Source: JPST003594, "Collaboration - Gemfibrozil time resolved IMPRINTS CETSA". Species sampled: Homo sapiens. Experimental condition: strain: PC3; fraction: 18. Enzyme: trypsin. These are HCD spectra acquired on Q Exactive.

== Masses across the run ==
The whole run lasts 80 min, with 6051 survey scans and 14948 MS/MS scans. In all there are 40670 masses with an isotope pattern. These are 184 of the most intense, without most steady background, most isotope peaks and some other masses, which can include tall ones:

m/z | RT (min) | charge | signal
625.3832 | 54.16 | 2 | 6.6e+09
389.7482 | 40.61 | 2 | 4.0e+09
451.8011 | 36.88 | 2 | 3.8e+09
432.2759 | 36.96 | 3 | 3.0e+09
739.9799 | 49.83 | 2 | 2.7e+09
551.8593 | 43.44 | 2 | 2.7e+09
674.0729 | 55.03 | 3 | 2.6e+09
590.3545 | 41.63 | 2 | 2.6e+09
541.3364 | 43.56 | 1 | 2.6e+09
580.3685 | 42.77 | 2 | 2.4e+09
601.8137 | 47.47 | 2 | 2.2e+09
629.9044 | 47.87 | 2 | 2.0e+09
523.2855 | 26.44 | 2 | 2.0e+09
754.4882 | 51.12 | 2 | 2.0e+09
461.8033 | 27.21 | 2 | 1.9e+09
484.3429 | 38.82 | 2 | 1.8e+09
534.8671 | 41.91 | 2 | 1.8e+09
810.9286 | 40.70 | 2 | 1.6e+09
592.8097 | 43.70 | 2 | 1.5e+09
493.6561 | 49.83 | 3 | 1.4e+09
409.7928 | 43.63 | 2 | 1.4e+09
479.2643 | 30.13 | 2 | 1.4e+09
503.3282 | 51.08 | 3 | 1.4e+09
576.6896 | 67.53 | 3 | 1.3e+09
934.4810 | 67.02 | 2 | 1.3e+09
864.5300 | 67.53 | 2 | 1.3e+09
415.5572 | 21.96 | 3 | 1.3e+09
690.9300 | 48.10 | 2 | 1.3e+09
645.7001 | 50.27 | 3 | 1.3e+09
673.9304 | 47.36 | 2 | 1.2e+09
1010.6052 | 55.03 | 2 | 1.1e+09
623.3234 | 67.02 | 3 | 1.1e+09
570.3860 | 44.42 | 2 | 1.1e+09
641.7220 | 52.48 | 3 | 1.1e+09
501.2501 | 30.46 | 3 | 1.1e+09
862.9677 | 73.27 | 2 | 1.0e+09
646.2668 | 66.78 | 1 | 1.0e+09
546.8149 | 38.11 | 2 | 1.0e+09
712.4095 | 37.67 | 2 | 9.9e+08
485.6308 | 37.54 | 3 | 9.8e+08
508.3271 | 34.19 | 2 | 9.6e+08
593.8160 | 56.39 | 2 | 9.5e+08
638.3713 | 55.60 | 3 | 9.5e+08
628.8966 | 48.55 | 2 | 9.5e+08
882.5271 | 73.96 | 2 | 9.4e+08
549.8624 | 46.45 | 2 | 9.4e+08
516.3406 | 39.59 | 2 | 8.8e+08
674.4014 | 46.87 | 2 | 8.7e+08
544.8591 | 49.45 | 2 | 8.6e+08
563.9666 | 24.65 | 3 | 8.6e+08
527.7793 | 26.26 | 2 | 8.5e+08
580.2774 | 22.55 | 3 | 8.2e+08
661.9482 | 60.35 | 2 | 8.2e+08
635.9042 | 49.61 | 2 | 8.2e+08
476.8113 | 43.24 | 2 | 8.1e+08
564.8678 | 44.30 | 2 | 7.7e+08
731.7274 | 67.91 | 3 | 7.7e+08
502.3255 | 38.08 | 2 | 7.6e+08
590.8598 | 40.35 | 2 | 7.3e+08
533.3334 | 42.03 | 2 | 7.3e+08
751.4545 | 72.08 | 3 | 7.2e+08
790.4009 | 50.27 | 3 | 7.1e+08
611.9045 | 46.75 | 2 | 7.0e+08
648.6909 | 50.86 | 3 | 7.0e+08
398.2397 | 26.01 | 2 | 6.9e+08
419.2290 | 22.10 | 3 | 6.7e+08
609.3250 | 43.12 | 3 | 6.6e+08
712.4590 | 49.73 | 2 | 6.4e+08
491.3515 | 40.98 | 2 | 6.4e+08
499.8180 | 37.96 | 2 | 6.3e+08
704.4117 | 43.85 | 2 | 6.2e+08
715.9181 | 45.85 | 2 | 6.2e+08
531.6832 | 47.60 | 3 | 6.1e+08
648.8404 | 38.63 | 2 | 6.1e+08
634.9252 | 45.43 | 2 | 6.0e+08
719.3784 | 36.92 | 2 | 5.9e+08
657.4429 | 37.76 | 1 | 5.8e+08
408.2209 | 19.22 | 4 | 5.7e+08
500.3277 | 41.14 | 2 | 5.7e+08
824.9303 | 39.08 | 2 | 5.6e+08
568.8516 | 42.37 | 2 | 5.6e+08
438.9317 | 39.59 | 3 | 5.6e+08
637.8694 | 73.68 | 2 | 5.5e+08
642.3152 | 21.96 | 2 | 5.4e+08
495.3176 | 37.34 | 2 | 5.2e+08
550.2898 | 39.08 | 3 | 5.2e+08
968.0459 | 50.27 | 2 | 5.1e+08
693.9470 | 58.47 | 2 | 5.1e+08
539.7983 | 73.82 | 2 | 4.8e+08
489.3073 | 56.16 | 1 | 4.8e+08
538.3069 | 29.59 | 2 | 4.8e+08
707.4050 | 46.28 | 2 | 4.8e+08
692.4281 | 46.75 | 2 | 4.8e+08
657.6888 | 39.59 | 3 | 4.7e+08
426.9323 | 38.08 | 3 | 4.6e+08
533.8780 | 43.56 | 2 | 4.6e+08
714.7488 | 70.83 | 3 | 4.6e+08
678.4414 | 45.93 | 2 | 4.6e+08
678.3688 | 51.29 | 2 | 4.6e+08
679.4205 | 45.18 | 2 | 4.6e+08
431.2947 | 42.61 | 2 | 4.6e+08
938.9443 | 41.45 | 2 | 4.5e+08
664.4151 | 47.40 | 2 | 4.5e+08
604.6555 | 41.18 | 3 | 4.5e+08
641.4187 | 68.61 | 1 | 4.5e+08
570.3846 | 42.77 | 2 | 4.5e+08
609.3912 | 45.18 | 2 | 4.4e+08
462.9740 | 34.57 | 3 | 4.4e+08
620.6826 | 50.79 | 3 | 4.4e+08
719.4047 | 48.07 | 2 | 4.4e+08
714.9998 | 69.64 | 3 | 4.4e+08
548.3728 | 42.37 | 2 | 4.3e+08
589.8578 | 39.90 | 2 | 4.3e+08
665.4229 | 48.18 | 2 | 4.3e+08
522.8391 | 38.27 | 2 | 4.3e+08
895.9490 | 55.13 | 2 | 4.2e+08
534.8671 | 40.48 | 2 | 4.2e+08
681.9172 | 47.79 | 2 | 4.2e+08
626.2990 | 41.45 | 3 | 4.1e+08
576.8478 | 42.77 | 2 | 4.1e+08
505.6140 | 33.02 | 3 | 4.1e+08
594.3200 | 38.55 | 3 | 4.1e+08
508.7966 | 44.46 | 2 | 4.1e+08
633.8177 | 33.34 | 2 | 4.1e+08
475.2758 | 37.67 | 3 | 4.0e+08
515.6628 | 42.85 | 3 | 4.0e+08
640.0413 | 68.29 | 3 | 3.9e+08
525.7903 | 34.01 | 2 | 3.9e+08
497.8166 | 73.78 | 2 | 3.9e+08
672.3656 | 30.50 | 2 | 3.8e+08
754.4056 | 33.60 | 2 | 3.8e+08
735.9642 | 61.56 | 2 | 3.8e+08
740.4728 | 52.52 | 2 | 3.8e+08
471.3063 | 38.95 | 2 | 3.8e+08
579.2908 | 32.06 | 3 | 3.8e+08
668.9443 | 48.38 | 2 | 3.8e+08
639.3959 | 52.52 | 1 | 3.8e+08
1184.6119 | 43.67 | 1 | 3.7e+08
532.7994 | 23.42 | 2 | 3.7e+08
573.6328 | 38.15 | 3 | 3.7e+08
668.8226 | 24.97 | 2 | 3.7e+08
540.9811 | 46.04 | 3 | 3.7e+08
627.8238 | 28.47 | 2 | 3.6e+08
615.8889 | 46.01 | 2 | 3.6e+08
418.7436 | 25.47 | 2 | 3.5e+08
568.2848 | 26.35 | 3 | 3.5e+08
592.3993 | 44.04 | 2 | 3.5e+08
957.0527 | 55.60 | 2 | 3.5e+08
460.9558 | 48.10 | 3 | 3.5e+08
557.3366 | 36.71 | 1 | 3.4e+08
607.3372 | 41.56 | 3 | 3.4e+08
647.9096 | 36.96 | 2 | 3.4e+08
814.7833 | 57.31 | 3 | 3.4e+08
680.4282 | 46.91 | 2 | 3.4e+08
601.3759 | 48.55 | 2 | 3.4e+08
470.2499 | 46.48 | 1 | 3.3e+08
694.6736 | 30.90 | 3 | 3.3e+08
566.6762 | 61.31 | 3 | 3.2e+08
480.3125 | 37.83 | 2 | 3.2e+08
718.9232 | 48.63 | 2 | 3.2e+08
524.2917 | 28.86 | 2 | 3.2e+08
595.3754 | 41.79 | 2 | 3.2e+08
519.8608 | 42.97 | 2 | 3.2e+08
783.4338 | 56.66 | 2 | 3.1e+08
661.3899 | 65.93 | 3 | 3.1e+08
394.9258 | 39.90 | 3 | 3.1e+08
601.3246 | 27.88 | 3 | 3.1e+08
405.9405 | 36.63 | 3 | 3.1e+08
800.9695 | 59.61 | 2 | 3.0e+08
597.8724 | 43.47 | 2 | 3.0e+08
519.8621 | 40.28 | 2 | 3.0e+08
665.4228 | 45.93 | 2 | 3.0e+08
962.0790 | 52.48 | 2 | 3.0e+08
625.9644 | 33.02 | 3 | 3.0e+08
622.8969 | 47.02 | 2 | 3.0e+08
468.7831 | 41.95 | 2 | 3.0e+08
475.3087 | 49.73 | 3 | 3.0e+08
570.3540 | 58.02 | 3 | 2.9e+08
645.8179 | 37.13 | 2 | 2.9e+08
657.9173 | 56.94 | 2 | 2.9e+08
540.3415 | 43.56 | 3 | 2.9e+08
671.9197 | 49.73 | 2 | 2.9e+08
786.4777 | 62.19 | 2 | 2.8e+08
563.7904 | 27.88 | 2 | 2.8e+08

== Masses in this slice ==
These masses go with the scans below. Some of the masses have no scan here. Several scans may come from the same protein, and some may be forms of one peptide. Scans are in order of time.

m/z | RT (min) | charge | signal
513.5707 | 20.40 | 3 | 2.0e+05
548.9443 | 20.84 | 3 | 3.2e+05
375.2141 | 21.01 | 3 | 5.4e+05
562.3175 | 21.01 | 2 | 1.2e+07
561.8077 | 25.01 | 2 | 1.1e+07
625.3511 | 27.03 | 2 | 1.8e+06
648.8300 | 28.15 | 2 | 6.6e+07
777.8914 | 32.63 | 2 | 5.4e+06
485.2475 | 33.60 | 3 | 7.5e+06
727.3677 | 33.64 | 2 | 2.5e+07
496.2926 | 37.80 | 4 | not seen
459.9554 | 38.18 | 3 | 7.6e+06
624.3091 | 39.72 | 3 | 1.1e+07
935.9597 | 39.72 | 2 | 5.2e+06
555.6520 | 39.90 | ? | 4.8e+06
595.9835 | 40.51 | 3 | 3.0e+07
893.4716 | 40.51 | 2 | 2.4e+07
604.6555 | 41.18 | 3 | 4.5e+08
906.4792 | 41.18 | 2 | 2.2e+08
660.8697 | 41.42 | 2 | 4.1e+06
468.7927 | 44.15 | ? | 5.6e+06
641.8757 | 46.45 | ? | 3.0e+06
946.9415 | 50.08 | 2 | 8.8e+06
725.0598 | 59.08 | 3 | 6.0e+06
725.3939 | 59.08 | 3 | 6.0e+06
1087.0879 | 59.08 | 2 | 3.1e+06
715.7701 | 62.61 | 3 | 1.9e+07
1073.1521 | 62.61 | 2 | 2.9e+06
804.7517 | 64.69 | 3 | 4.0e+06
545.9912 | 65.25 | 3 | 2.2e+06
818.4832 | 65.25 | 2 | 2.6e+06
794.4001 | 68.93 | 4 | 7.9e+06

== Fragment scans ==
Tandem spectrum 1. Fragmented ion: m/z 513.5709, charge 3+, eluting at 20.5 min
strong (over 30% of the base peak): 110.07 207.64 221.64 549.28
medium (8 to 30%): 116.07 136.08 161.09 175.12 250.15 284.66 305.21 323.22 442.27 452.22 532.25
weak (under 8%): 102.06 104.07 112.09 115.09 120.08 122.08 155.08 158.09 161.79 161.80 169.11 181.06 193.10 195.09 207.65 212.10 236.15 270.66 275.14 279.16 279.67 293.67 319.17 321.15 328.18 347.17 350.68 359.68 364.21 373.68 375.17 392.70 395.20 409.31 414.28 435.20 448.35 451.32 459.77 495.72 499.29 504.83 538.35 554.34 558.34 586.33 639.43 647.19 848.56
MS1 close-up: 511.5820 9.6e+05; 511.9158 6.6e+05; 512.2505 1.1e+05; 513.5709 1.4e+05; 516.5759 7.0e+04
Annotation: 102.06 -> Imm-E, 110.07 -> Imm-H, 112.09 -> Imm-R-NH3, 136.08 -> Imm-Y, 155.08 -> internal-PG, 158.09 -> y1-NH3, 175.12 -> y1, 212.10 -> internal-PGG, 221.64 -> b1²⁺, 250.15 -> b2²⁺, 275.14 -> y5²⁺, 284.66 -> b3-H2O²⁺, 293.67 -> b3²⁺, 305.21 -> cleaved tag, 321.15 -> y2-NH3, 373.68 -> b4²⁺, 375.17 -> internal-PGGY, 395.20 -> y3, 414.28 -> a1, 435.20 -> y4-NH3, 442.27 -> b1, 452.22 -> y4, 495.72 -> b6²⁺, 499.29 -> b2, 532.25 -> y5-NH3, 549.28 -> y5, 558.34 -> a3, 586.33 -> b3
Best candidate: [TMTpro]-HGSC[Carbamidomethyl]EDPGGYR
Chance of being right: 99%
Other candidates: none close
Protein: WD repeat-containing protein 25 (WDR25, Q64LD2)

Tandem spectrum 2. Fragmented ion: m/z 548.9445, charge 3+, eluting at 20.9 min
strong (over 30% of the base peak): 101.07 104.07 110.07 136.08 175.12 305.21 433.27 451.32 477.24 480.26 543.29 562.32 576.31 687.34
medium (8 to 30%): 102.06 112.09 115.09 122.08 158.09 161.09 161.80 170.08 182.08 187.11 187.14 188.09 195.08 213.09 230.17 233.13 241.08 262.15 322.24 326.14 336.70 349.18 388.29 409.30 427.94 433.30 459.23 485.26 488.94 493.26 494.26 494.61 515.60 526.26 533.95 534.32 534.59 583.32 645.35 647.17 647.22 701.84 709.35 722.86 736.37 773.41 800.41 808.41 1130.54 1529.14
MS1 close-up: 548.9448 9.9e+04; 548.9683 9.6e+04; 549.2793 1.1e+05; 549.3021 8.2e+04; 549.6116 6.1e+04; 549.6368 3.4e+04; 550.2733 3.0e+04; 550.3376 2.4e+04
Annotation: no assignments
Best candidate: no peptide assigned

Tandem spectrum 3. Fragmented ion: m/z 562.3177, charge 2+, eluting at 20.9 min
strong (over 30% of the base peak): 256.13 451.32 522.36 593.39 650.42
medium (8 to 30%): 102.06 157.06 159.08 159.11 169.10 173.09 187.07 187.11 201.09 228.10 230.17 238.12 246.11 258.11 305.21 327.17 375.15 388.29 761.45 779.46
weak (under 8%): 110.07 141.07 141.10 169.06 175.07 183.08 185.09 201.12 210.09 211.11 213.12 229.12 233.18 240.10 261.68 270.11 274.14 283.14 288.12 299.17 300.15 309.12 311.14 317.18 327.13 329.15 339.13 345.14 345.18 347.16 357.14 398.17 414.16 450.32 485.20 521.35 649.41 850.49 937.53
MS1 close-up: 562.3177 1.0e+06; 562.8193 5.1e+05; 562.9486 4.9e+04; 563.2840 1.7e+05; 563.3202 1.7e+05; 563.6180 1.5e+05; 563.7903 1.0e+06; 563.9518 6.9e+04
Annotation: 102.06 -> Imm-E, 141.07 -> internal-SA-H2O, 157.06 -> internal-SS-H2O, 159.08 -> internal-SA, 159.11 -> a2, 169.06 -> internal-EG-H2O, 169.10 -> b2-H2O, 173.09 -> internal-AE-CO, 175.07 -> internal-SS, 183.08 -> internal-AE-H2O, 187.07 -> internal-EG, 187.11 -> b2, 201.09 -> internal-AE, 228.10 -> internal-SSA-H2O, 240.10 -> internal-AEG-H2O, 246.11 -> internal-SSA, 256.13 -> b3-H2O, 258.11 -> internal-AEG, 270.11 -> internal-SAE-H2O, 274.14 -> b3, 288.12 -> internal-SAE, 305.21 -> cleaved tag, 317.18 -> a4, 327.17 -> b4-H2O, 329.15 -> internal-AEGA, 345.14 -> internal-SAEG, 345.18 -> b4, 375.15 -> internal-SSAE, 451.32 -> y1, 522.36 -> y2, 593.39 -> y3, 650.42 -> y4, 761.45 -> y5-H2O, 779.46 -> y5, 850.49 -> y6, 937.53 -> y7
Best candidate: VSSAEGAAK[TMTpro]
Chance of being right: 99%
Other candidates: none close
Protein: Non-histone chromosomal protein HMG-14 (HMGN1, P05114)

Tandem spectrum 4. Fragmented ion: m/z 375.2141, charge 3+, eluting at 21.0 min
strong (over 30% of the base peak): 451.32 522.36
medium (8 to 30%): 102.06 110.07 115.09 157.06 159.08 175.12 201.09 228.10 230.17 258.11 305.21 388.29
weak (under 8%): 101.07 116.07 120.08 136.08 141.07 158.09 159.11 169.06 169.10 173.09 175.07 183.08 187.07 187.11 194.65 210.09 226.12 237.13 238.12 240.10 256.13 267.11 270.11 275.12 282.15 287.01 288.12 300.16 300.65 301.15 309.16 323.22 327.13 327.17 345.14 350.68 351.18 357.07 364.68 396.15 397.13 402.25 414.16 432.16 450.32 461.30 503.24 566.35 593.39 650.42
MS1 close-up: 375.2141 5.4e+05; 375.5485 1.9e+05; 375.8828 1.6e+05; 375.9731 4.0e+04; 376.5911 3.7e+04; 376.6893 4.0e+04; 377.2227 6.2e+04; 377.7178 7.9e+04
Same neutral mass as scan 3, at another charge and at about the same time. The peaks in common include that scan's b2, y1, y2, y3 and y4.
Annotation: 102.06 -> Imm-E, 159.11 -> a2, 169.10 -> b2-H2O, 187.11 -> b2, 240.10 -> internal-AEG-H2O, 256.13 -> b3-H2O, 258.11 -> internal-AEG, 270.11 -> internal-SAE-H2O, 288.12 -> internal-SAE, 305.21 -> cleaved tag, 327.17 -> b4-H2O, 345.14 -> internal-SAEG, 451.32 -> y1, 522.36 -> y2, 593.39 -> y3, 650.42 -> y4
Best candidate: VSSAEGAAK[TMTpro]
Chance of being right: 99%
Other candidates: none close
Protein: Non-histone chromosomal protein HMG-14 (HMGN1, P05114)

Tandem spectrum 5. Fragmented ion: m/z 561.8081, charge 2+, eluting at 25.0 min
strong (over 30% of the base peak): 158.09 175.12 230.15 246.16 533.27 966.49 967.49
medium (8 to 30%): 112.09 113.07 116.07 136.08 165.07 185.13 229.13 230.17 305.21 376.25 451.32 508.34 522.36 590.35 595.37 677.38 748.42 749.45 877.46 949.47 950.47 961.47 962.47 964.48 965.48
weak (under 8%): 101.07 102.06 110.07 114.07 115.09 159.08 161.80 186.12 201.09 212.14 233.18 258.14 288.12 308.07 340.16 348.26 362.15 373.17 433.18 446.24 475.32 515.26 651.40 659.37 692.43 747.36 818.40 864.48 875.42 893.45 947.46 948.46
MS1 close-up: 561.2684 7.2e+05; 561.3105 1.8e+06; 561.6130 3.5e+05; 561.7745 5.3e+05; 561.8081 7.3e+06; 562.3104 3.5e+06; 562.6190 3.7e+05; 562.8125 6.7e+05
Annotation: 102.06 -> Imm-E, 112.09 -> Imm-R-NH3, 158.09 -> y1-NH3, 159.08 -> internal-SA, 175.12 -> y1, 201.09 -> internal-AE, 229.13 -> y2-NH3, 246.16 -> y2, 288.12 -> internal-SAE, 305.21 -> cleaved tag, 348.26 -> a1, 373.17 -> internal-VDSA, 376.25 -> b1, 446.24 -> y4, 475.32 -> b2, 515.26 -> y5-H2O, 533.27 -> y5, 590.35 -> b3, 659.37 -> b4-H2O, 677.38 -> b4, 747.36 -> y7, 748.42 -> b5, 877.46 -> b6
Best candidate: [TMTpro]-AVDSAEAR
Chance of being right: 99%
Other candidates: none close
Protein: Intraflagellar transport protein 27 homolog (IFT27, Q9BW83)

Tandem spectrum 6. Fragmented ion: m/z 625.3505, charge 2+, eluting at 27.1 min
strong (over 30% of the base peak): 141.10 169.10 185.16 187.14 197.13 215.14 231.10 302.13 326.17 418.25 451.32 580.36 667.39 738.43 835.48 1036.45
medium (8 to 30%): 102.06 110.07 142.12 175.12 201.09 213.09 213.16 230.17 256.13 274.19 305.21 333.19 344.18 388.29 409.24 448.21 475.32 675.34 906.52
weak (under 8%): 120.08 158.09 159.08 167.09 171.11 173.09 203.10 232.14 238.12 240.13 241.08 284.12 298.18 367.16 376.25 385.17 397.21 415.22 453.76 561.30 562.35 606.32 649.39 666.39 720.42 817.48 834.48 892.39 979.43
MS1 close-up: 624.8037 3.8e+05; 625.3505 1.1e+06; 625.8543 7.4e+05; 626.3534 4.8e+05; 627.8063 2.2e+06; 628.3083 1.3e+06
Annotation: 102.06 -> Imm-E, 141.10 -> internal-AP-CO, 159.08 -> internal-AS, 169.10 -> internal-AP, 173.09 -> internal-EA-CO, 187.14 -> a2, 197.13 -> b2-H2O, 201.09 -> internal-EA, 203.10 -> internal-TE-CO, 213.09 -> internal-TE-H2O, 215.14 -> b2, 231.10 -> internal-TE, 238.12 -> internal-PAS-H2O, 240.13 -> internal-APA, 256.13 -> internal-PAS, 284.12 -> internal-TEA-H2O, 302.13 -> internal-TEA, 305.21 -> cleaved tag, 326.17 -> b3-H2O, 344.18 -> b3, 385.17 -> internal-PASE, 397.21 -> b4-H2O, 409.24 -> y5-H2O²⁺, 415.22 -> b4, 418.25 -> y5²⁺, 451.32 -> y1, 453.76 -> y6²⁺, 562.35 -> y2-H2O, 580.36 -> y2, 649.39 -> y3-H2O, 667.39 -> y3, 720.42 -> y4-H2O, 738.43 -> y4, 817.48 -> y5-H2O, 835.48 -> y5, 906.52 -> y6
Best candidate: ITEAPASEK[TMTpro]
Chance of being right: 99%
Other candidates: none close
Protein: High mobility group nucleosome-binding domain-containing protein 5 (HMGN5, P82970)

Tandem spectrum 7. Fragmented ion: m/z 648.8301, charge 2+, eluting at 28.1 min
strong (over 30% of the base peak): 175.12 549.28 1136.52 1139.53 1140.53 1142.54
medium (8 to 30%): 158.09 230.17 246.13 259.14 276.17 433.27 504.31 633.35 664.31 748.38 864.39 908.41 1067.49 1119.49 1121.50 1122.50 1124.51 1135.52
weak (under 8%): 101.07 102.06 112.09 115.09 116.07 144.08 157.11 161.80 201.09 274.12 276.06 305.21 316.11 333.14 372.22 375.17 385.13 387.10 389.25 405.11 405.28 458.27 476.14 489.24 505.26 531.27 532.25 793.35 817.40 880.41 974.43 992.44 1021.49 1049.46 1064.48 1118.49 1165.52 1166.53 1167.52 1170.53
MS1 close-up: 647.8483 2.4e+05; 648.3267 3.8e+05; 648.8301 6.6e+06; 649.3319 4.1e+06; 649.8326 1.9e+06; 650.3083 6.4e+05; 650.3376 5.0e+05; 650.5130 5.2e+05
Annotation: 101.07 -> Imm-Q, 102.06 -> Imm-E, 112.09 -> Imm-R-NH3, 157.11 -> y1-H2O, 158.09 -> y1-NH3, 175.12 -> y1, 201.09 -> internal-AE, 246.13 -> internal-C[Carbamidomethyl]I-CO, 259.14 -> y2-NH3, 274.12 -> internal-C[Carbamidomethyl]I, 276.06 -> internal-DC[Carbamidomethyl], 276.17 -> y2, 305.21 -> cleaved tag, 316.11 -> internal-AED, 372.22 -> y3-NH3, 375.17 -> internal-C[Carbamidomethyl]IT, 387.10 -> internal-EDC[Carbamidomethyl]-H2O, 389.25 -> y3, 405.11 -> internal-EDC[Carbamidomethyl], 405.28 -> a1, 433.27 -> b1, 476.14 -> internal-AEDC[Carbamidomethyl], 504.31 -> b2, 531.27 -> y4-H2O, 532.25 -> y4-NH3, 549.28 -> y4, 633.35 -> b3, 664.31 -> y5, 748.38 -> b4, 793.35 -> y6, 864.39 -> y7, 880.41 -> a5, 908.41 -> b5, 1021.49 -> b6
Best candidate: [TMTpro]-QAEDC[Carbamidomethyl]ITR
Chance of being right: 99%
Other candidates: none close
Protein: Glutathione S-transferase LANCL1 (LANCL1, O43813)

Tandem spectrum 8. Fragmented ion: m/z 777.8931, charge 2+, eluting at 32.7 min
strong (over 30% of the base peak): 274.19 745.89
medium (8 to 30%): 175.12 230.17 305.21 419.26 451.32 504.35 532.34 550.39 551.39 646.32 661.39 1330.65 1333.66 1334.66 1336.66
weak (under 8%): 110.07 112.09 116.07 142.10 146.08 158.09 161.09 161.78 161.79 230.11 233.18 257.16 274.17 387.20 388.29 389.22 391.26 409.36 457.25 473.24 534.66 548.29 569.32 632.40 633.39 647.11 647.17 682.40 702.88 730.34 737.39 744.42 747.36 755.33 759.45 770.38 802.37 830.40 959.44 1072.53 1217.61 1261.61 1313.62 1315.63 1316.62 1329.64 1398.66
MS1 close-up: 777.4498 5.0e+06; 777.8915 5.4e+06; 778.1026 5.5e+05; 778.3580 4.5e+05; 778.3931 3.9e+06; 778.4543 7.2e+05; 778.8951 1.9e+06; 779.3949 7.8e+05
Annotation: 112.09 -> Imm-R-NH3, 158.09 -> y1-NH3, 175.12 -> y1, 257.16 -> y2-NH3, 274.19 -> y2, 305.21 -> cleaved tag, 389.22 -> y3, 391.26 -> a1, 419.26 -> b1, 504.35 -> a2, 532.34 -> b2, 633.39 -> a3, 646.32 -> y5, 661.39 -> b3, 730.34 -> y6-NH3, 744.42 -> b4-CH4SO, 745.89 -> precursor-CH4SO²⁺, 747.36 -> y6, 830.40 -> y7-CH4SO, 959.44 -> y8-CH4SO, 1072.53 -> y9-CH4SO, 1217.61 -> b8-CH4SO
Best candidate: [TMTpro]-NIEM[Oxidation]TQEDVR
Chance of being right: 90%
Other candidates: none close
Protein: U5 small nuclear ribonucleoprotein 200 kDa helicase (SNRNP200, O75643)

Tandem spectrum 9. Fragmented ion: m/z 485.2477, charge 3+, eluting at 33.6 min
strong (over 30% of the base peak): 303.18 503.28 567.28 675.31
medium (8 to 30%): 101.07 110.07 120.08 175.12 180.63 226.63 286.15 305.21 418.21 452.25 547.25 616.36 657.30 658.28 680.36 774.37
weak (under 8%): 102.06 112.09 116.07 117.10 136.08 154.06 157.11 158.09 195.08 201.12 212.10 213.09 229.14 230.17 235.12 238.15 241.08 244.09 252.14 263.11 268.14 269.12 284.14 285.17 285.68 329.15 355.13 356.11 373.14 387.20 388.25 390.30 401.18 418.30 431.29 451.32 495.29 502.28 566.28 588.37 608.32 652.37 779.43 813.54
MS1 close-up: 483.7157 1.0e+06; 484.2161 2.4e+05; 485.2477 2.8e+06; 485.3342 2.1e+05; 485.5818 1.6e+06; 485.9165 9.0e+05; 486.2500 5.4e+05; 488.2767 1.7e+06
Annotation: 101.07 -> Imm-Q, 102.06 -> Imm-E, 112.09 -> Imm-R-NH3, 157.11 -> y1-H2O, 158.09 -> y1-NH3, 175.12 -> y1, 244.09 -> internal-DQ, 285.17 -> y2-H2O, 286.15 -> y2-NH3, 303.18 -> y2, 305.21 -> cleaved tag, 329.15 -> y5-H2O²⁺, 355.13 -> internal-QED-H2O, 373.14 -> internal-QED, 401.18 -> y3-NH3, 418.21 -> y3, 452.25 -> b1, 503.28 -> b2-CH4SO, 547.25 -> y4, 567.28 -> b2, 616.36 -> b3-CH4SO, 652.37 -> a3, 657.30 -> y5-H2O, 658.28 -> y5-NH3, 675.31 -> y5, 680.36 -> b3, 774.37 -> y6, 779.43 -> b4
Best candidate: [TMTpro]-M[Oxidation]DLVQEDQR
Chance of being right: 99%
Other candidates: none close
Protein: Ras-related GTP-binding protein A (RRAGA, Q7L523) (or a close relative)

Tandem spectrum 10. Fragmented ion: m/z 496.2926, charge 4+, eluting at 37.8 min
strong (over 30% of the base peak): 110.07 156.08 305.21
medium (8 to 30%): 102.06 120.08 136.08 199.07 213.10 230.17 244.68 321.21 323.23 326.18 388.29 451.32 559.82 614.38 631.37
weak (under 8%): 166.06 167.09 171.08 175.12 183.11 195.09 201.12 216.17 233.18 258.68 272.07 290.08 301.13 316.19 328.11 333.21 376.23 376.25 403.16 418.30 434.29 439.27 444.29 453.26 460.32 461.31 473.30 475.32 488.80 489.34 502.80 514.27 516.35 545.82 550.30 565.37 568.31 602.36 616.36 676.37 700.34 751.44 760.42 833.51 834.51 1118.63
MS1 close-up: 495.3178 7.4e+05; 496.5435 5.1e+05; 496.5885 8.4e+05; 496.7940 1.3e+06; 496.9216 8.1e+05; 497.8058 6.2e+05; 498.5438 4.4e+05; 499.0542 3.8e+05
Annotation: 110.07 -> Imm-H, 136.08 -> Imm-Y, 305.21 -> cleaved tag, 376.23 -> y3²⁺, 434.29 -> y1-NH3, 451.32 -> y1, 453.26 -> b5²⁺, 502.80 -> b6²⁺, 559.82 -> b7²⁺, 614.38 -> y2, 616.36 -> b8²⁺, 676.37 -> b9-NH3²⁺, 751.44 -> y3, 1118.63 -> b7
Best candidate: [TMTpro]-RPYPSVNIHYK[TMTpro]
Chance of being right: 99%
Other candidates: none close
Protein: C-Jun-amino-terminal kinase-interacting protein 3 (MAPK8IP3, Q9UPT6)

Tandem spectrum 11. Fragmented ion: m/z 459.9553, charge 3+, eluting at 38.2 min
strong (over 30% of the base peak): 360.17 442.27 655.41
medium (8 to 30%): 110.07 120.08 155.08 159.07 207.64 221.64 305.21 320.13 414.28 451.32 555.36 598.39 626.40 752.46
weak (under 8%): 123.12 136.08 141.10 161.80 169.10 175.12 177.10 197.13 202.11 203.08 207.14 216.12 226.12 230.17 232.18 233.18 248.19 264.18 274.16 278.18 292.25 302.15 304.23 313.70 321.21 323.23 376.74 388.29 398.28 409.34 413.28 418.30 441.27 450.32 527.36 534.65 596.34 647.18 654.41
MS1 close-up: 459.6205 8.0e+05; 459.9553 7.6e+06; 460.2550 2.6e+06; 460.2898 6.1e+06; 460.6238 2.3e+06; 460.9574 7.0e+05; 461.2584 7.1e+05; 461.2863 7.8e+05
Annotation: 110.07 -> Imm-H, 120.08 -> Imm-F, 141.10 -> internal-AP-CO, 155.08 -> internal-PG, 169.10 -> internal-AP, 221.64 -> b1²⁺, 226.12 -> internal-APG, 278.18 -> b2²⁺, 302.15 -> internal-PGF, 305.21 -> cleaved tag, 313.70 -> b3²⁺, 376.74 -> y4²⁺, 414.28 -> a1, 442.27 -> b1, 451.32 -> y1, 527.36 -> a2, 555.36 -> b2, 598.39 -> y2, 626.40 -> b3, 655.41 -> y3, 752.46 -> y4
Best candidate: [TMTpro]-HLAPGFK[TMTpro]
Chance of being right: 98%
Other candidates: none close
Protein: UPF0696 protein C11orf68 (C11orf68, Q9H3H3)

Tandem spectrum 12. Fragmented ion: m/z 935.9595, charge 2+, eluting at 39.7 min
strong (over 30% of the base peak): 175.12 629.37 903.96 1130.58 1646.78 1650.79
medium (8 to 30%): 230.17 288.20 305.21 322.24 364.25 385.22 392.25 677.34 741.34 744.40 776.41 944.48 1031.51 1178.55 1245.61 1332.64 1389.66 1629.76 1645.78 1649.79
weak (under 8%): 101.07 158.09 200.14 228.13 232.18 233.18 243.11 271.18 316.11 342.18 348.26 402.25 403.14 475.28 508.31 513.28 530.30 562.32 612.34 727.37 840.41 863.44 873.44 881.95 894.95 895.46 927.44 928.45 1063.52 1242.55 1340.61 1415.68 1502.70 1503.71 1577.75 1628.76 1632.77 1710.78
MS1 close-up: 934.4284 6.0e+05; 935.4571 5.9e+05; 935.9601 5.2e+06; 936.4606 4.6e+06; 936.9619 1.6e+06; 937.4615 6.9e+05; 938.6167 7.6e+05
Annotation: 101.07 -> Imm-Q, 158.09 -> y1-NH3, 175.12 -> y1, 200.14 -> internal-VQ-CO, 228.13 -> internal-VQ, 243.11 -> internal-QN, 271.18 -> y2-NH3, 288.20 -> y2, 305.21 -> cleaved tag, 316.11 -> internal-AED, 342.18 -> internal-VQN, 364.25 -> a1, 385.22 -> y3-NH3, 392.25 -> b1, 402.25 -> y3, 403.14 -> internal-SAED, 475.28 -> b2-CH4SO, 513.28 -> y4-NH3, 530.30 -> y4, 562.32 -> b3-CH4SO, 612.34 -> y5-NH3, 629.37 -> y5, 677.34 -> b4-CH4SO, 727.37 -> y6-NH3, 741.34 -> b4, 744.40 -> y6, 776.41 -> b5-CH4SO, 840.41 -> b5, 863.44 -> b6-CH4SO, 873.44 -> y7, 903.96 -> precursor-CH4SO²⁺, 927.44 -> b6, 928.45 -> b6 M+1, 944.48 -> y8, 1031.51 -> y9, 1063.52 -> b8-CH4SO, 1130.58 -> y10, 1178.55 -> b9-CH4SO, 1242.55 -> b9, 1245.61 -> y11, 1332.64 -> y12, 1415.68 -> y13-CH4SO
Best candidate: [TMTpro]-SM[Oxidation]SDVSAEDVQNLR
Chance of being right: 99%
Other candidates: none close
Protein: LIM domain only protein 7 (LMO7, Q8WWI1)

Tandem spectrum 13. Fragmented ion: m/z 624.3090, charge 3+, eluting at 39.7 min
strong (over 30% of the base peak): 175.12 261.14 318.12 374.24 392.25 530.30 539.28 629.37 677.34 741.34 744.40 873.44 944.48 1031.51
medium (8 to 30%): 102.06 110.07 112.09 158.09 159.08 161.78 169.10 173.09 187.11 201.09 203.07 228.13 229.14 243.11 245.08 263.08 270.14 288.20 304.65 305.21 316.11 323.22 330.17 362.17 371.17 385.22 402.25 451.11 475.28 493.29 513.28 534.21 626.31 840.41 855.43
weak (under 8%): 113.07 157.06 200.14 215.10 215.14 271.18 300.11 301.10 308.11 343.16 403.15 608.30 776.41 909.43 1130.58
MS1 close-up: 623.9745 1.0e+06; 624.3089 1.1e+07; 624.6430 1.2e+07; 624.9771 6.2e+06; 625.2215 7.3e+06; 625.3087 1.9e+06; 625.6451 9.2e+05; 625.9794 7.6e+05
Same neutral mass as scan 12, in a different charge state and at about the same time. The peaks in common include that scan's y3, y4, y5, y6, y7, y8, y9 and y10.
Annotation: 102.06 -> Imm-E, 112.09 -> Imm-R-NH3, 158.09 -> y1-NH3, 159.08 -> internal-SA, 169.10 -> internal-VS-H2O, 173.09 -> internal-AE-CO, 175.12 -> y1, 187.11 -> internal-VS, 200.14 -> internal-VQ-CO, 201.09 -> internal-AE, 203.07 -> internal-SD, 215.10 -> internal-DV, 228.13 -> internal-VQ, 243.11 -> internal-QN, 245.08 -> internal-ED, 271.18 -> y2-NH3, 288.20 -> y2, 305.21 -> cleaved tag, 316.11 -> internal-AED, 343.16 -> internal-DVQ, 385.22 -> y3-NH3, 392.25 -> b1, 402.25 -> y3, 403.15 -> internal-SAED, 475.28 -> b2-CH4SO, 513.28 -> y4-NH3, 530.30 -> y4, 539.28 -> b2, 608.30 -> b3-H2O, 626.31 -> b3, 629.37 -> y5, 677.34 -> b4-CH4SO, 741.34 -> b4, 744.40 -> y6, 776.41 -> b5-CH4SO, 840.41 -> b5, 855.43 -> y7-H2O, 873.44 -> y7, 909.43 -> b6-H2O, 944.48 -> y8, 1031.51 -> y9, 1130.58 -> y10
Best candidate: [TMTpro]-SM[Oxidation]SDVSAEDVQNLR
Chance of being right: 99%
Other candidates: none close
Protein: LIM domain only protein 7 (LMO7, Q8WWI1)

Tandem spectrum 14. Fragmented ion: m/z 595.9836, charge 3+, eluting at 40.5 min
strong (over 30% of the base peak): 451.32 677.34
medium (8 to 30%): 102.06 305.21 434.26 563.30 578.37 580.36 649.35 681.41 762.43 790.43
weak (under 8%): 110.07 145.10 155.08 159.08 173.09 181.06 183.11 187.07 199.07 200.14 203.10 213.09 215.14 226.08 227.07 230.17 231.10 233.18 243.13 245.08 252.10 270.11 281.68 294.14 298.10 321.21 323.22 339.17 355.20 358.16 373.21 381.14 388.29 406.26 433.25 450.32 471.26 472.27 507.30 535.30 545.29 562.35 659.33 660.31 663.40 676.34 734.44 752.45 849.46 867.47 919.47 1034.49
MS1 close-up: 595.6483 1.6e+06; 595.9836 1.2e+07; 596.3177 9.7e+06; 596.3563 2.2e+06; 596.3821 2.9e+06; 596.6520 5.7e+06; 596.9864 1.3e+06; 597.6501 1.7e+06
Annotation: 102.06 -> Imm-E, 145.10 -> internal-AT-CO, 155.08 -> internal-AT-H2O, 159.08 -> internal-DA-CO, 173.09 -> internal-AT, 187.07 -> internal-DA, 203.10 -> internal-TE-CO, 213.09 -> internal-TE-H2O, 215.14 -> internal-IE-CO, 227.07 -> internal-ED-H2O, 231.10 -> internal-TE, 243.13 -> internal-IE, 245.08 -> internal-ED, 281.68 -> y2-H2O²⁺, 305.21 -> cleaved tag, 358.16 -> internal-IED, 406.26 -> a1, 434.26 -> b1, 451.32 -> y1, 535.30 -> a2, 545.29 -> b2-H2O, 562.35 -> y2-H2O, 563.30 -> b2, 580.36 -> y2, 649.35 -> a3, 659.33 -> b3-H2O, 660.31 -> b3-NH3, 663.40 -> y3-H2O, 677.34 -> b3, 681.41 -> y3, 734.44 -> y4-H2O, 752.45 -> y4, 762.43 -> a4, 790.43 -> b4, 849.46 -> y5-H2O, 867.47 -> y5, 919.47 -> b5, 1034.49 -> b6
Best candidate: [TMTpro]-EENIEDATEK[TMTpro]
Chance of being right: 99%
Other candidates: none close
Protein: High mobility group nucleosome-binding domain-containing protein 5 (HMGN5, P82970)

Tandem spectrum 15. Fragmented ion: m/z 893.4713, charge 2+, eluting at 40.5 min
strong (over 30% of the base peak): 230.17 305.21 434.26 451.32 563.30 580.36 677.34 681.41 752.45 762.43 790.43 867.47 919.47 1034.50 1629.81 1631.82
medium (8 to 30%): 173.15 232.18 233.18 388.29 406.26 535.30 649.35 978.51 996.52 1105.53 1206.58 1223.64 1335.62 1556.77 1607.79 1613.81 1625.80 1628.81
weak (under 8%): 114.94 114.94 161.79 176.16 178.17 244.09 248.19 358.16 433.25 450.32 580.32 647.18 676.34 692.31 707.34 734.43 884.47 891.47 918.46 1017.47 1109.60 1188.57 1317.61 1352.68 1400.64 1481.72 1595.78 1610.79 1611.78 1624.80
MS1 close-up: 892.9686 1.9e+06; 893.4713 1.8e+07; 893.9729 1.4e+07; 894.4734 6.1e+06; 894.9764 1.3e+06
The same neutral mass as scan 14, in a different charge state and at about the same time. The peaks in common include scan 14's b4, b5, b6, y1, y2, y3, y4 and y5.
Annotation: 244.09 -> internal-EN, 305.21 -> cleaved tag, 358.16 -> internal-IED, 406.26 -> a1, 434.26 -> b1, 451.32 -> y1, 535.30 -> a2, 563.30 -> b2, 580.36 -> y2, 649.35 -> a3, 677.34 -> b3, 681.41 -> y3, 734.43 -> y4-H2O, 752.45 -> y4, 762.43 -> a4, 790.43 -> b4, 867.47 -> y5, 884.47 -> precursor-H2O²⁺, 891.47 -> a5, 919.47 -> b5, 978.51 -> y6-H2O, 996.52 -> y6, 1017.47 -> b6-NH3, 1034.50 -> b6, 1105.53 -> b7, 1109.60 -> y7, 1188.57 -> b8-H2O, 1206.58 -> b8, 1223.64 -> y8, 1317.61 -> b9-H2O, 1335.62 -> b9, 1352.68 -> y9
Best candidate: [TMTpro]-EENIEDATEK[TMTpro]
Chance of being right: 99%
Other candidates: none close
Protein: High mobility group nucleosome-binding domain-containing protein 5 (HMGN5, P82970)

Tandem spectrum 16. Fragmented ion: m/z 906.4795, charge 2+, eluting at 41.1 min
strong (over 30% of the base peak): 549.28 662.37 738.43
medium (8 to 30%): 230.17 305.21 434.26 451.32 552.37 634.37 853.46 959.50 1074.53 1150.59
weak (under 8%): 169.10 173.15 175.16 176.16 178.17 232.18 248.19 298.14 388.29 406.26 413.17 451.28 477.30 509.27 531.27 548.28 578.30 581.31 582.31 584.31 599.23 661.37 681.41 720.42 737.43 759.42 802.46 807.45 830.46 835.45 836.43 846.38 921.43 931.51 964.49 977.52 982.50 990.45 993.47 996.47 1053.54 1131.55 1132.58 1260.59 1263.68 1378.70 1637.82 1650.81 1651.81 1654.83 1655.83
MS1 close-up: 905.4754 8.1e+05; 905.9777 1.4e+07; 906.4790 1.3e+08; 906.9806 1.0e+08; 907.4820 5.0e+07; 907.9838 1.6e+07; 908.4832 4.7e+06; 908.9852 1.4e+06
Annotation: 169.10 -> internal-PA, 298.14 -> internal-PAE, 305.21 -> cleaved tag, 406.26 -> a1, 413.17 -> internal-PAEN[Deamidated], 434.26 -> b1, 451.32 -> y1, 531.27 -> b2-H2O, 549.28 -> b2, 552.37 -> y2, 599.23 -> internal-PAEN[Deamidated]GE, 634.37 -> a3, 662.37 -> b3, 681.41 -> y3, 720.42 -> y4-H2O, 738.43 -> y4, 759.42 -> b4, 802.46 -> a5, 830.46 -> b5, 835.45 -> y5-H2O, 836.43 -> y5-NH3, 853.46 -> y5, 931.51 -> a6, 959.50 -> b6, 964.49 -> y6-H2O, 982.50 -> y6, 1053.54 -> y7, 1074.53 -> b7, 1131.55 -> b8, 1132.58 -> y8-H2O, 1150.59 -> y8, 1260.59 -> b9, 1263.68 -> y9, 1378.70 -> y10
Best candidate: [TMTpro]-EDLPAEN[Deamidated]GETK[TMTpro]
Chance of being right: 99%
Other candidates: none close
Protein: Non-histone chromosomal protein HMG-14 (HMGN1, P05114)

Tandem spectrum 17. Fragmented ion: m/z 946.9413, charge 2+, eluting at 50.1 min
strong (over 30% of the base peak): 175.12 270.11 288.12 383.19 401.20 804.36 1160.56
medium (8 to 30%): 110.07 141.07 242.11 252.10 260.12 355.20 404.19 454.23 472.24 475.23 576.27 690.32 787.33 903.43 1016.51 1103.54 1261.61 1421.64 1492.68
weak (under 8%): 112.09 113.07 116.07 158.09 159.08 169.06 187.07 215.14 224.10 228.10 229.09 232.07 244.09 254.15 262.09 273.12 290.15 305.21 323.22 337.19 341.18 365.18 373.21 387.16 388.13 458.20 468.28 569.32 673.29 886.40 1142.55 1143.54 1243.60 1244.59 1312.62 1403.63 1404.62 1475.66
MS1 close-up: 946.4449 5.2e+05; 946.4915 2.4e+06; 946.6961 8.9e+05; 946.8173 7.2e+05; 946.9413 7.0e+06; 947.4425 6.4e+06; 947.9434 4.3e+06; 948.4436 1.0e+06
Annotation: no assignments
Best candidate: not identified

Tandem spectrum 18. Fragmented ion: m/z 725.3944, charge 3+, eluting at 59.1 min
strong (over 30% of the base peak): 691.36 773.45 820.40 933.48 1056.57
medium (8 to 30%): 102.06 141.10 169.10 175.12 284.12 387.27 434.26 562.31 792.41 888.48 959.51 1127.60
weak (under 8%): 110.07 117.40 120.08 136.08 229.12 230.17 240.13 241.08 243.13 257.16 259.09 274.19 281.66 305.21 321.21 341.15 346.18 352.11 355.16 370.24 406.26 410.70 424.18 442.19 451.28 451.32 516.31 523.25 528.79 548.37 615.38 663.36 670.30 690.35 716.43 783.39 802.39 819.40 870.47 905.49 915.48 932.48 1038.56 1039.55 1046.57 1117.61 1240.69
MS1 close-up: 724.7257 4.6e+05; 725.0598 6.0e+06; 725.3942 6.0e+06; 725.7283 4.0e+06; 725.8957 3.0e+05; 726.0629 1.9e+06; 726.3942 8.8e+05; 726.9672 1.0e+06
Annotation: 102.06 -> Imm-E, 141.10 -> internal-AP-CO, 169.10 -> internal-AP, 175.12 -> y1, 229.12 -> internal-VE, 240.13 -> internal-APA, 241.08 -> internal-EE-H2O, 243.13 -> internal-EL, 257.16 -> y2-NH3, 259.09 -> internal-EE, 274.19 -> y2, 284.12 -> internal-PAD, 305.21 -> cleaved tag, 341.15 -> internal-PADG, 355.16 -> internal-APAD, 370.24 -> y3-NH3, 387.27 -> y3, 406.26 -> a1, 434.26 -> b1, 442.19 -> internal-PADGT, 516.31 -> y4, 528.79 -> y10²⁺, 562.31 -> b2, 615.38 -> y5, 663.36 -> a3, 691.36 -> b3, 716.43 -> y6, 773.45 -> y7, 792.41 -> a4, 802.39 -> b4-H2O, 820.40 -> b4, 870.47 -> y16²⁺, 888.48 -> y8, 905.49 -> a5, 915.48 -> b5-H2O, 933.48 -> b5, 959.51 -> y9, 1038.56 -> y10-H2O, 1039.55 -> y10-NH3, 1046.57 -> b6, 1056.57 -> y10, 1117.61 -> b7, 1127.60 -> y11, 1240.69 -> y12
Best candidate: [TMTpro]-EQEELLAPADGTVELVR via the M+1 peak
Chance of being right: 99%
Other candidates: none close
Protein: Thymidine phosphorylase (TYMP, P19971)

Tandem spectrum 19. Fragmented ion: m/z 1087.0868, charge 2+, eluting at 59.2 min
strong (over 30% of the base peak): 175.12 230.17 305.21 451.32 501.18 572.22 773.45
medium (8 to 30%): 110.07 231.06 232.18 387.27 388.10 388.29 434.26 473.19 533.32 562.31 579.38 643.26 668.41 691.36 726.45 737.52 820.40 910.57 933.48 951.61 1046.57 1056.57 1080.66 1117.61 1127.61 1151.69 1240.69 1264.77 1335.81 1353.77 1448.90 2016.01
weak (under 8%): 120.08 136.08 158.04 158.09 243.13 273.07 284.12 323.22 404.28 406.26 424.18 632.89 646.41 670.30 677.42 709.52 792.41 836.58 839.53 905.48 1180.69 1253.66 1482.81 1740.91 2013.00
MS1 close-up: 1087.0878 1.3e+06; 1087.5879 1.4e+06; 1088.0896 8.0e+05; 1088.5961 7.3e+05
Annotation: 158.09 -> y1-NH3, 175.12 -> y1, 284.12 -> internal-PAD, 305.21 -> cleaved tag, 387.27 -> y3, 406.26 -> a1, 434.26 -> b1, 562.31 -> b2, 691.36 -> b3, 773.45 -> y7, 792.41 -> a4, 820.40 -> b4, 905.48 -> a5, 933.48 -> b5, 1046.57 -> b6, 1056.57 -> y10, 1117.61 -> b7, 1127.61 -> y11, 1240.69 -> y12, 1353.77 -> y13, 1482.81 -> y14
Best candidate: [TMTpro]-EQEELLAPADGTVELVR
Chance of being right: 99%
Other candidates: none close
Protein: Thymidine phosphorylase (TYMP, P19971)

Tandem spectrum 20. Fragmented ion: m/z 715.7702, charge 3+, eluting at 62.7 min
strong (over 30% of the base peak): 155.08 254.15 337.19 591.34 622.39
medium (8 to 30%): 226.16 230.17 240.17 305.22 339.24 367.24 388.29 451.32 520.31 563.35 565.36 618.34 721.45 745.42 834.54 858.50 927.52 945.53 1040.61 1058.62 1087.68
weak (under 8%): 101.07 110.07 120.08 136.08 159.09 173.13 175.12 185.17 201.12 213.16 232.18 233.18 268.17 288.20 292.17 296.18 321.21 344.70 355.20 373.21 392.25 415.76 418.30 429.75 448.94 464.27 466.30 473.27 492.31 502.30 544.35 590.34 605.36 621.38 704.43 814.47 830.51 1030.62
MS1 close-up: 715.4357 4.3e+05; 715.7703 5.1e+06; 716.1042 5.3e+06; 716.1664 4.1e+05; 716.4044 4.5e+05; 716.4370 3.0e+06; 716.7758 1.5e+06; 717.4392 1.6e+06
Annotation: 101.07 -> Imm-Q, 155.08 -> internal-PG, 173.13 -> internal-IS-CO, 185.17 -> internal-VL-CO, 201.12 -> internal-IS, 213.16 -> internal-VL, 254.15 -> internal-PGV, 268.17 -> internal-PGI, 305.22 -> cleaved tag, 355.20 -> internal-PGIS, 367.24 -> internal-LPGV, 392.25 -> b1, 451.32 -> y1, 466.30 -> internal-PGVLV, 492.31 -> a2, 502.30 -> b2-H2O, 520.31 -> b2, 544.35 -> y8²⁺, 563.35 -> a3, 565.36 -> y2, 591.34 -> b3, 605.36 -> y3-NH3, 622.39 -> y3, 704.43 -> y4-NH3, 721.45 -> y4, 745.42 -> b5, 830.51 -> a6, 834.54 -> y5, 858.50 -> b6, 927.52 -> b7-H2O, 945.53 -> b7, 1030.62 -> a8, 1040.61 -> b8-H2O, 1058.62 -> b8, 1087.68 -> y8
Best candidate: [TMTpro]-SQAPGISLPGVLVGNK[TMTpro]
Chance of being right: 99%
Other candidates: none close
Protein: Intraflagellar transport protein 27 homolog (IFT27, Q9BW83)

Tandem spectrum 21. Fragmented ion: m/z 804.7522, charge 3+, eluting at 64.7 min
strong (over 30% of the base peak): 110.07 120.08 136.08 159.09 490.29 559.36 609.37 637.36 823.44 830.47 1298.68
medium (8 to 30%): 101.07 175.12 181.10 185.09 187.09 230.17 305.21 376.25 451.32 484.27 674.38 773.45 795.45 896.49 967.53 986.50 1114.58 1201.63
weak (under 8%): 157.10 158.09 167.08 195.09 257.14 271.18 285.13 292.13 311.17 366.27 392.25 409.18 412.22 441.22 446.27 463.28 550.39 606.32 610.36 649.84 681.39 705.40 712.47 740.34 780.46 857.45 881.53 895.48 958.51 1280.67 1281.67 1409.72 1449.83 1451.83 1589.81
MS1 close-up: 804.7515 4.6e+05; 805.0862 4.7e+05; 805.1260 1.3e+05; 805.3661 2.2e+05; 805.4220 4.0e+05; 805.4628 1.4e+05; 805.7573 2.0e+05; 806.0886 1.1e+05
Annotation: 101.07 -> Imm-Q, 110.07 -> Imm-H, 120.08 -> Imm-F, 136.08 -> Imm-Y, 157.10 -> internal-GV, 158.09 -> y1-NH3, 159.09 -> Imm-W, 167.08 -> internal-PS-H2O, 175.12 -> y1, 185.09 -> internal-PS, 195.09 -> internal-HG, 257.14 -> internal-FH-CO, 271.18 -> y2-NH3, 285.13 -> internal-FH, 292.13 -> internal-YQ, 305.21 -> cleaved tag, 376.25 -> b1, 409.18 -> internal-HGVD, 441.22 -> internal-FHGV, 446.27 -> y4, 484.27 -> y9²⁺, 490.29 -> b2, 559.36 -> y5, 609.37 -> a3, 637.36 -> b3, 649.84 -> y12²⁺, 674.38 -> y6, 773.45 -> y7, 795.45 -> a4, 823.44 -> b4, 830.47 -> y8, 958.51 -> a5, 967.53 -> y9, 986.50 -> b5, 1201.63 -> y11, 1280.67 -> y12-H2O, 1281.67 -> y12-NH3, 1298.68 -> y12, 1409.72 -> y13-NH3, 1589.81 -> y14
Best candidate: [TMTpro]-ANFWYQPSFHGVDLSALR
Chance of being right: 99%
Other candidates: none close
Protein: Histone-arginine methyltransferase CARM1 (CARM1, Q86X55)

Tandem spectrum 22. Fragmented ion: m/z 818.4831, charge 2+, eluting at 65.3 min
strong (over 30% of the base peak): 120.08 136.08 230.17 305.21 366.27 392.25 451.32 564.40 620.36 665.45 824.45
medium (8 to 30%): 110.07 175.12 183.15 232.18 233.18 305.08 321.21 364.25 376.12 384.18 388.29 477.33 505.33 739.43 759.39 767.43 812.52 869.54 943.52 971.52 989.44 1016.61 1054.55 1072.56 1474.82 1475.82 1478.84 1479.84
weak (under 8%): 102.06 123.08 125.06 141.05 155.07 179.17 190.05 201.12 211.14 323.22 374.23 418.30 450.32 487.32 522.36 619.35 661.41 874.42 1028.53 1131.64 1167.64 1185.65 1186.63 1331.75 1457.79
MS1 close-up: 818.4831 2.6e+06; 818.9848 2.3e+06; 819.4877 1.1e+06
Annotation: 120.08 -> Imm-F, 305.21 -> cleaved tag, 364.25 -> a1, 392.25 -> b1, 451.32 -> y1, 477.33 -> a2, 487.32 -> b2-H2O, 505.33 -> b2, 564.40 -> y2, 620.36 -> b3, 665.45 -> y3, 739.43 -> a4, 767.43 -> b4, 812.52 -> y4, 824.45 -> b5, 869.54 -> y5, 943.52 -> a6, 971.52 -> b6, 1016.61 -> y6, 1054.55 -> b7-H2O, 1072.56 -> b7, 1131.64 -> y7, 1167.64 -> b8-H2O, 1185.65 -> b8
Best candidate: [TMTpro]-SLDFGFTIK[TMTpro]
Chance of being right: 99%
Other candidates: none close
Protein: LIM domain only protein 7 (LMO7, Q8WWI1)

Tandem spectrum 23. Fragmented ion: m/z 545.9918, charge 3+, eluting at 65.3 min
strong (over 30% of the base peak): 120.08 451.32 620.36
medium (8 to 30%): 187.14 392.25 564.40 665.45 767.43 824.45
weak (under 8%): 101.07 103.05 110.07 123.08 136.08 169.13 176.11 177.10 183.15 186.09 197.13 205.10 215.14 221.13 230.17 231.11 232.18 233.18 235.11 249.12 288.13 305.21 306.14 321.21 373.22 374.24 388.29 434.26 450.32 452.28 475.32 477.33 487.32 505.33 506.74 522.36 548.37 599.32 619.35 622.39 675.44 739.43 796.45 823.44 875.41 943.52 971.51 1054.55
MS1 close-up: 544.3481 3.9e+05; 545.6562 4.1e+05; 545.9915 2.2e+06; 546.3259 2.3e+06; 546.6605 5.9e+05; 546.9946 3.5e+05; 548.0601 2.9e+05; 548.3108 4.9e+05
Same neutral mass as scan 22, in a different charge state and at about the same time. The peaks in common include that scan's b2, b3, b4, b5, b6, y1, y2 and y3.
Annotation: 120.08 -> Imm-F, 177.10 -> internal-FG-CO, 187.14 -> internal-TI-CO, 197.13 -> internal-TI-H2O, 205.10 -> internal-FG, 215.14 -> internal-TI, 221.13 -> internal-FT-CO, 231.11 -> internal-FT-H2O, 249.12 -> internal-FT, 288.13 -> internal-GFT-H2O, 305.21 -> cleaved tag, 306.14 -> internal-GFT, 392.25 -> b1, 451.32 -> y1, 477.33 -> a2, 487.32 -> b2-H2O, 505.33 -> b2, 564.40 -> y2, 620.36 -> b3, 665.45 -> y3, 739.43 -> a4, 767.43 -> b4, 796.45 -> a5, 824.45 -> b5, 943.52 -> a6, 971.51 -> b6, 1054.55 -> b7-H2O
Best candidate: [TMTpro]-SLDFGFTIK[TMTpro]
Chance of being right: 99%
Other candidates: none close
Protein: LIM domain only protein 7 (LMO7, Q8WWI1)

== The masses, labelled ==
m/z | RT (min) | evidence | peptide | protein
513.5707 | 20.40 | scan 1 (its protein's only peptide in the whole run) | [TMTpro]-HGSC[Carbamidomethyl]EDPGGYR | WDR25 (rests on one peptide)
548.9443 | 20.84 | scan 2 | unknown | -
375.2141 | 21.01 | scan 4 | VSSAEGAAK[TMTpro] | HMGN1
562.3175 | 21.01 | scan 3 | VSSAEGAAK[TMTpro] | HMGN1
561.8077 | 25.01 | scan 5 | [TMTpro]-AVDSAEAR | IFT27
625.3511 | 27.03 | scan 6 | ITEAPASEK[TMTpro] | HMGN5
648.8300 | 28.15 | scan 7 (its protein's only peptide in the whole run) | [TMTpro]-QAEDC[Carbamidomethyl]ITR | LANCL1 (rests on one peptide)
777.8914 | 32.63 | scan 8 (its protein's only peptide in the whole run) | [TMTpro]-NIEM[Oxidation]TQEDVR | SNRNP200 (rests on one peptide)
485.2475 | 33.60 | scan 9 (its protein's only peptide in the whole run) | [TMTpro]-M[Oxidation]DLVQEDQR | RRAGA (or a close relative) (rests on one peptide)
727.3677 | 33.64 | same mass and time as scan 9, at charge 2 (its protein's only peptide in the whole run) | [TMTpro]-M[Oxidation]DLVQEDQR | RRAGA (or a close relative) (rests on one peptide)
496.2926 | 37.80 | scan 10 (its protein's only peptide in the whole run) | [TMTpro]-RPYPSVNIHYK[TMTpro] | MAPK8IP3 (rests on one peptide)
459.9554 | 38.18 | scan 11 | [TMTpro]-HLAPGFK[TMTpro] | C11orf68
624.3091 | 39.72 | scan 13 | [TMTpro]-SM[Oxidation]SDVSAEDVQNLR | LMO7
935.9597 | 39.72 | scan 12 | [TMTpro]-SM[Oxidation]SDVSAEDVQNLR | LMO7
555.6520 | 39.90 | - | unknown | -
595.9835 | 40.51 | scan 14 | [TMTpro]-EENIEDATEK[TMTpro] | HMGN5
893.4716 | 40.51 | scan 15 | [TMTpro]-EENIEDATEK[TMTpro] | HMGN5
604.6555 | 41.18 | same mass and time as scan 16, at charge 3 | [TMTpro]-EDLPAEN[Deamidated]GETK[TMTpro] | HMGN1
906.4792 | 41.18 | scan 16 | [TMTpro]-EDLPAEN[Deamidated]GETK[TMTpro] | HMGN1
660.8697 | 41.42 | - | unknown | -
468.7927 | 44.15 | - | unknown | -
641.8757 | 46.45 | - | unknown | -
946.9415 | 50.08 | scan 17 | unknown | -
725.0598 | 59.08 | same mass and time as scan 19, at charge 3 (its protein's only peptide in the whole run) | [TMTpro]-EQEELLAPADGTVELVR | TYMP (rests on one peptide)
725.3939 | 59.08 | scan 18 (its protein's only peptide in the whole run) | [TMTpro]-EQEELLAPADGTVELVR via the M+1 peak | TYMP (rests on one peptide)
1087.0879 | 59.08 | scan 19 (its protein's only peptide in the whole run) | [TMTpro]-EQEELLAPADGTVELVR | TYMP (rests on one peptide)
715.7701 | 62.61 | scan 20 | [TMTpro]-SQAPGISLPGVLVGNK[TMTpro] | IFT27
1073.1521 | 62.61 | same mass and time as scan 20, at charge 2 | [TMTpro]-SQAPGISLPGVLVGNK[TMTpro] | IFT27
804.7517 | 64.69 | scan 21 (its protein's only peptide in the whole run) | [TMTpro]-ANFWYQPSFHGVDLSALR | CARM1 (rests on one peptide)
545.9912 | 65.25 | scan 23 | [TMTpro]-SLDFGFTIK[TMTpro] | LMO7
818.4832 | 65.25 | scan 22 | [TMTpro]-SLDFGFTIK[TMTpro] | LMO7
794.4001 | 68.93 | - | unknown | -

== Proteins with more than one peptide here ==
- Scans 3, 4 and 16: 2 peptides of Non-histone chromosomal protein HMG-14 (HMGN1, P05114). These scans cover residues 6-14 and 72-82 of its 100 residues.
- Scans 5 and 20: 2 peptides of Intraflagellar transport protein 27 homolog (IFT27, Q9BW83). These scans cover residues 109-124 and 132-139 of its 186 residues.
- Scans 6, 14 and 15: 2 peptides of High mobility group nucleosome-binding domain-containing protein 5 (HMGN5, P82970). These scans cover residues 87-95 and 102-111 of its 282 residues.
- Scans 12, 13, 22 and 23: 2 peptides of LIM domain only protein 7 (LMO7, Q8WWI1). These scans cover residues 704-717 and 1052-1060 of its 1683 residues.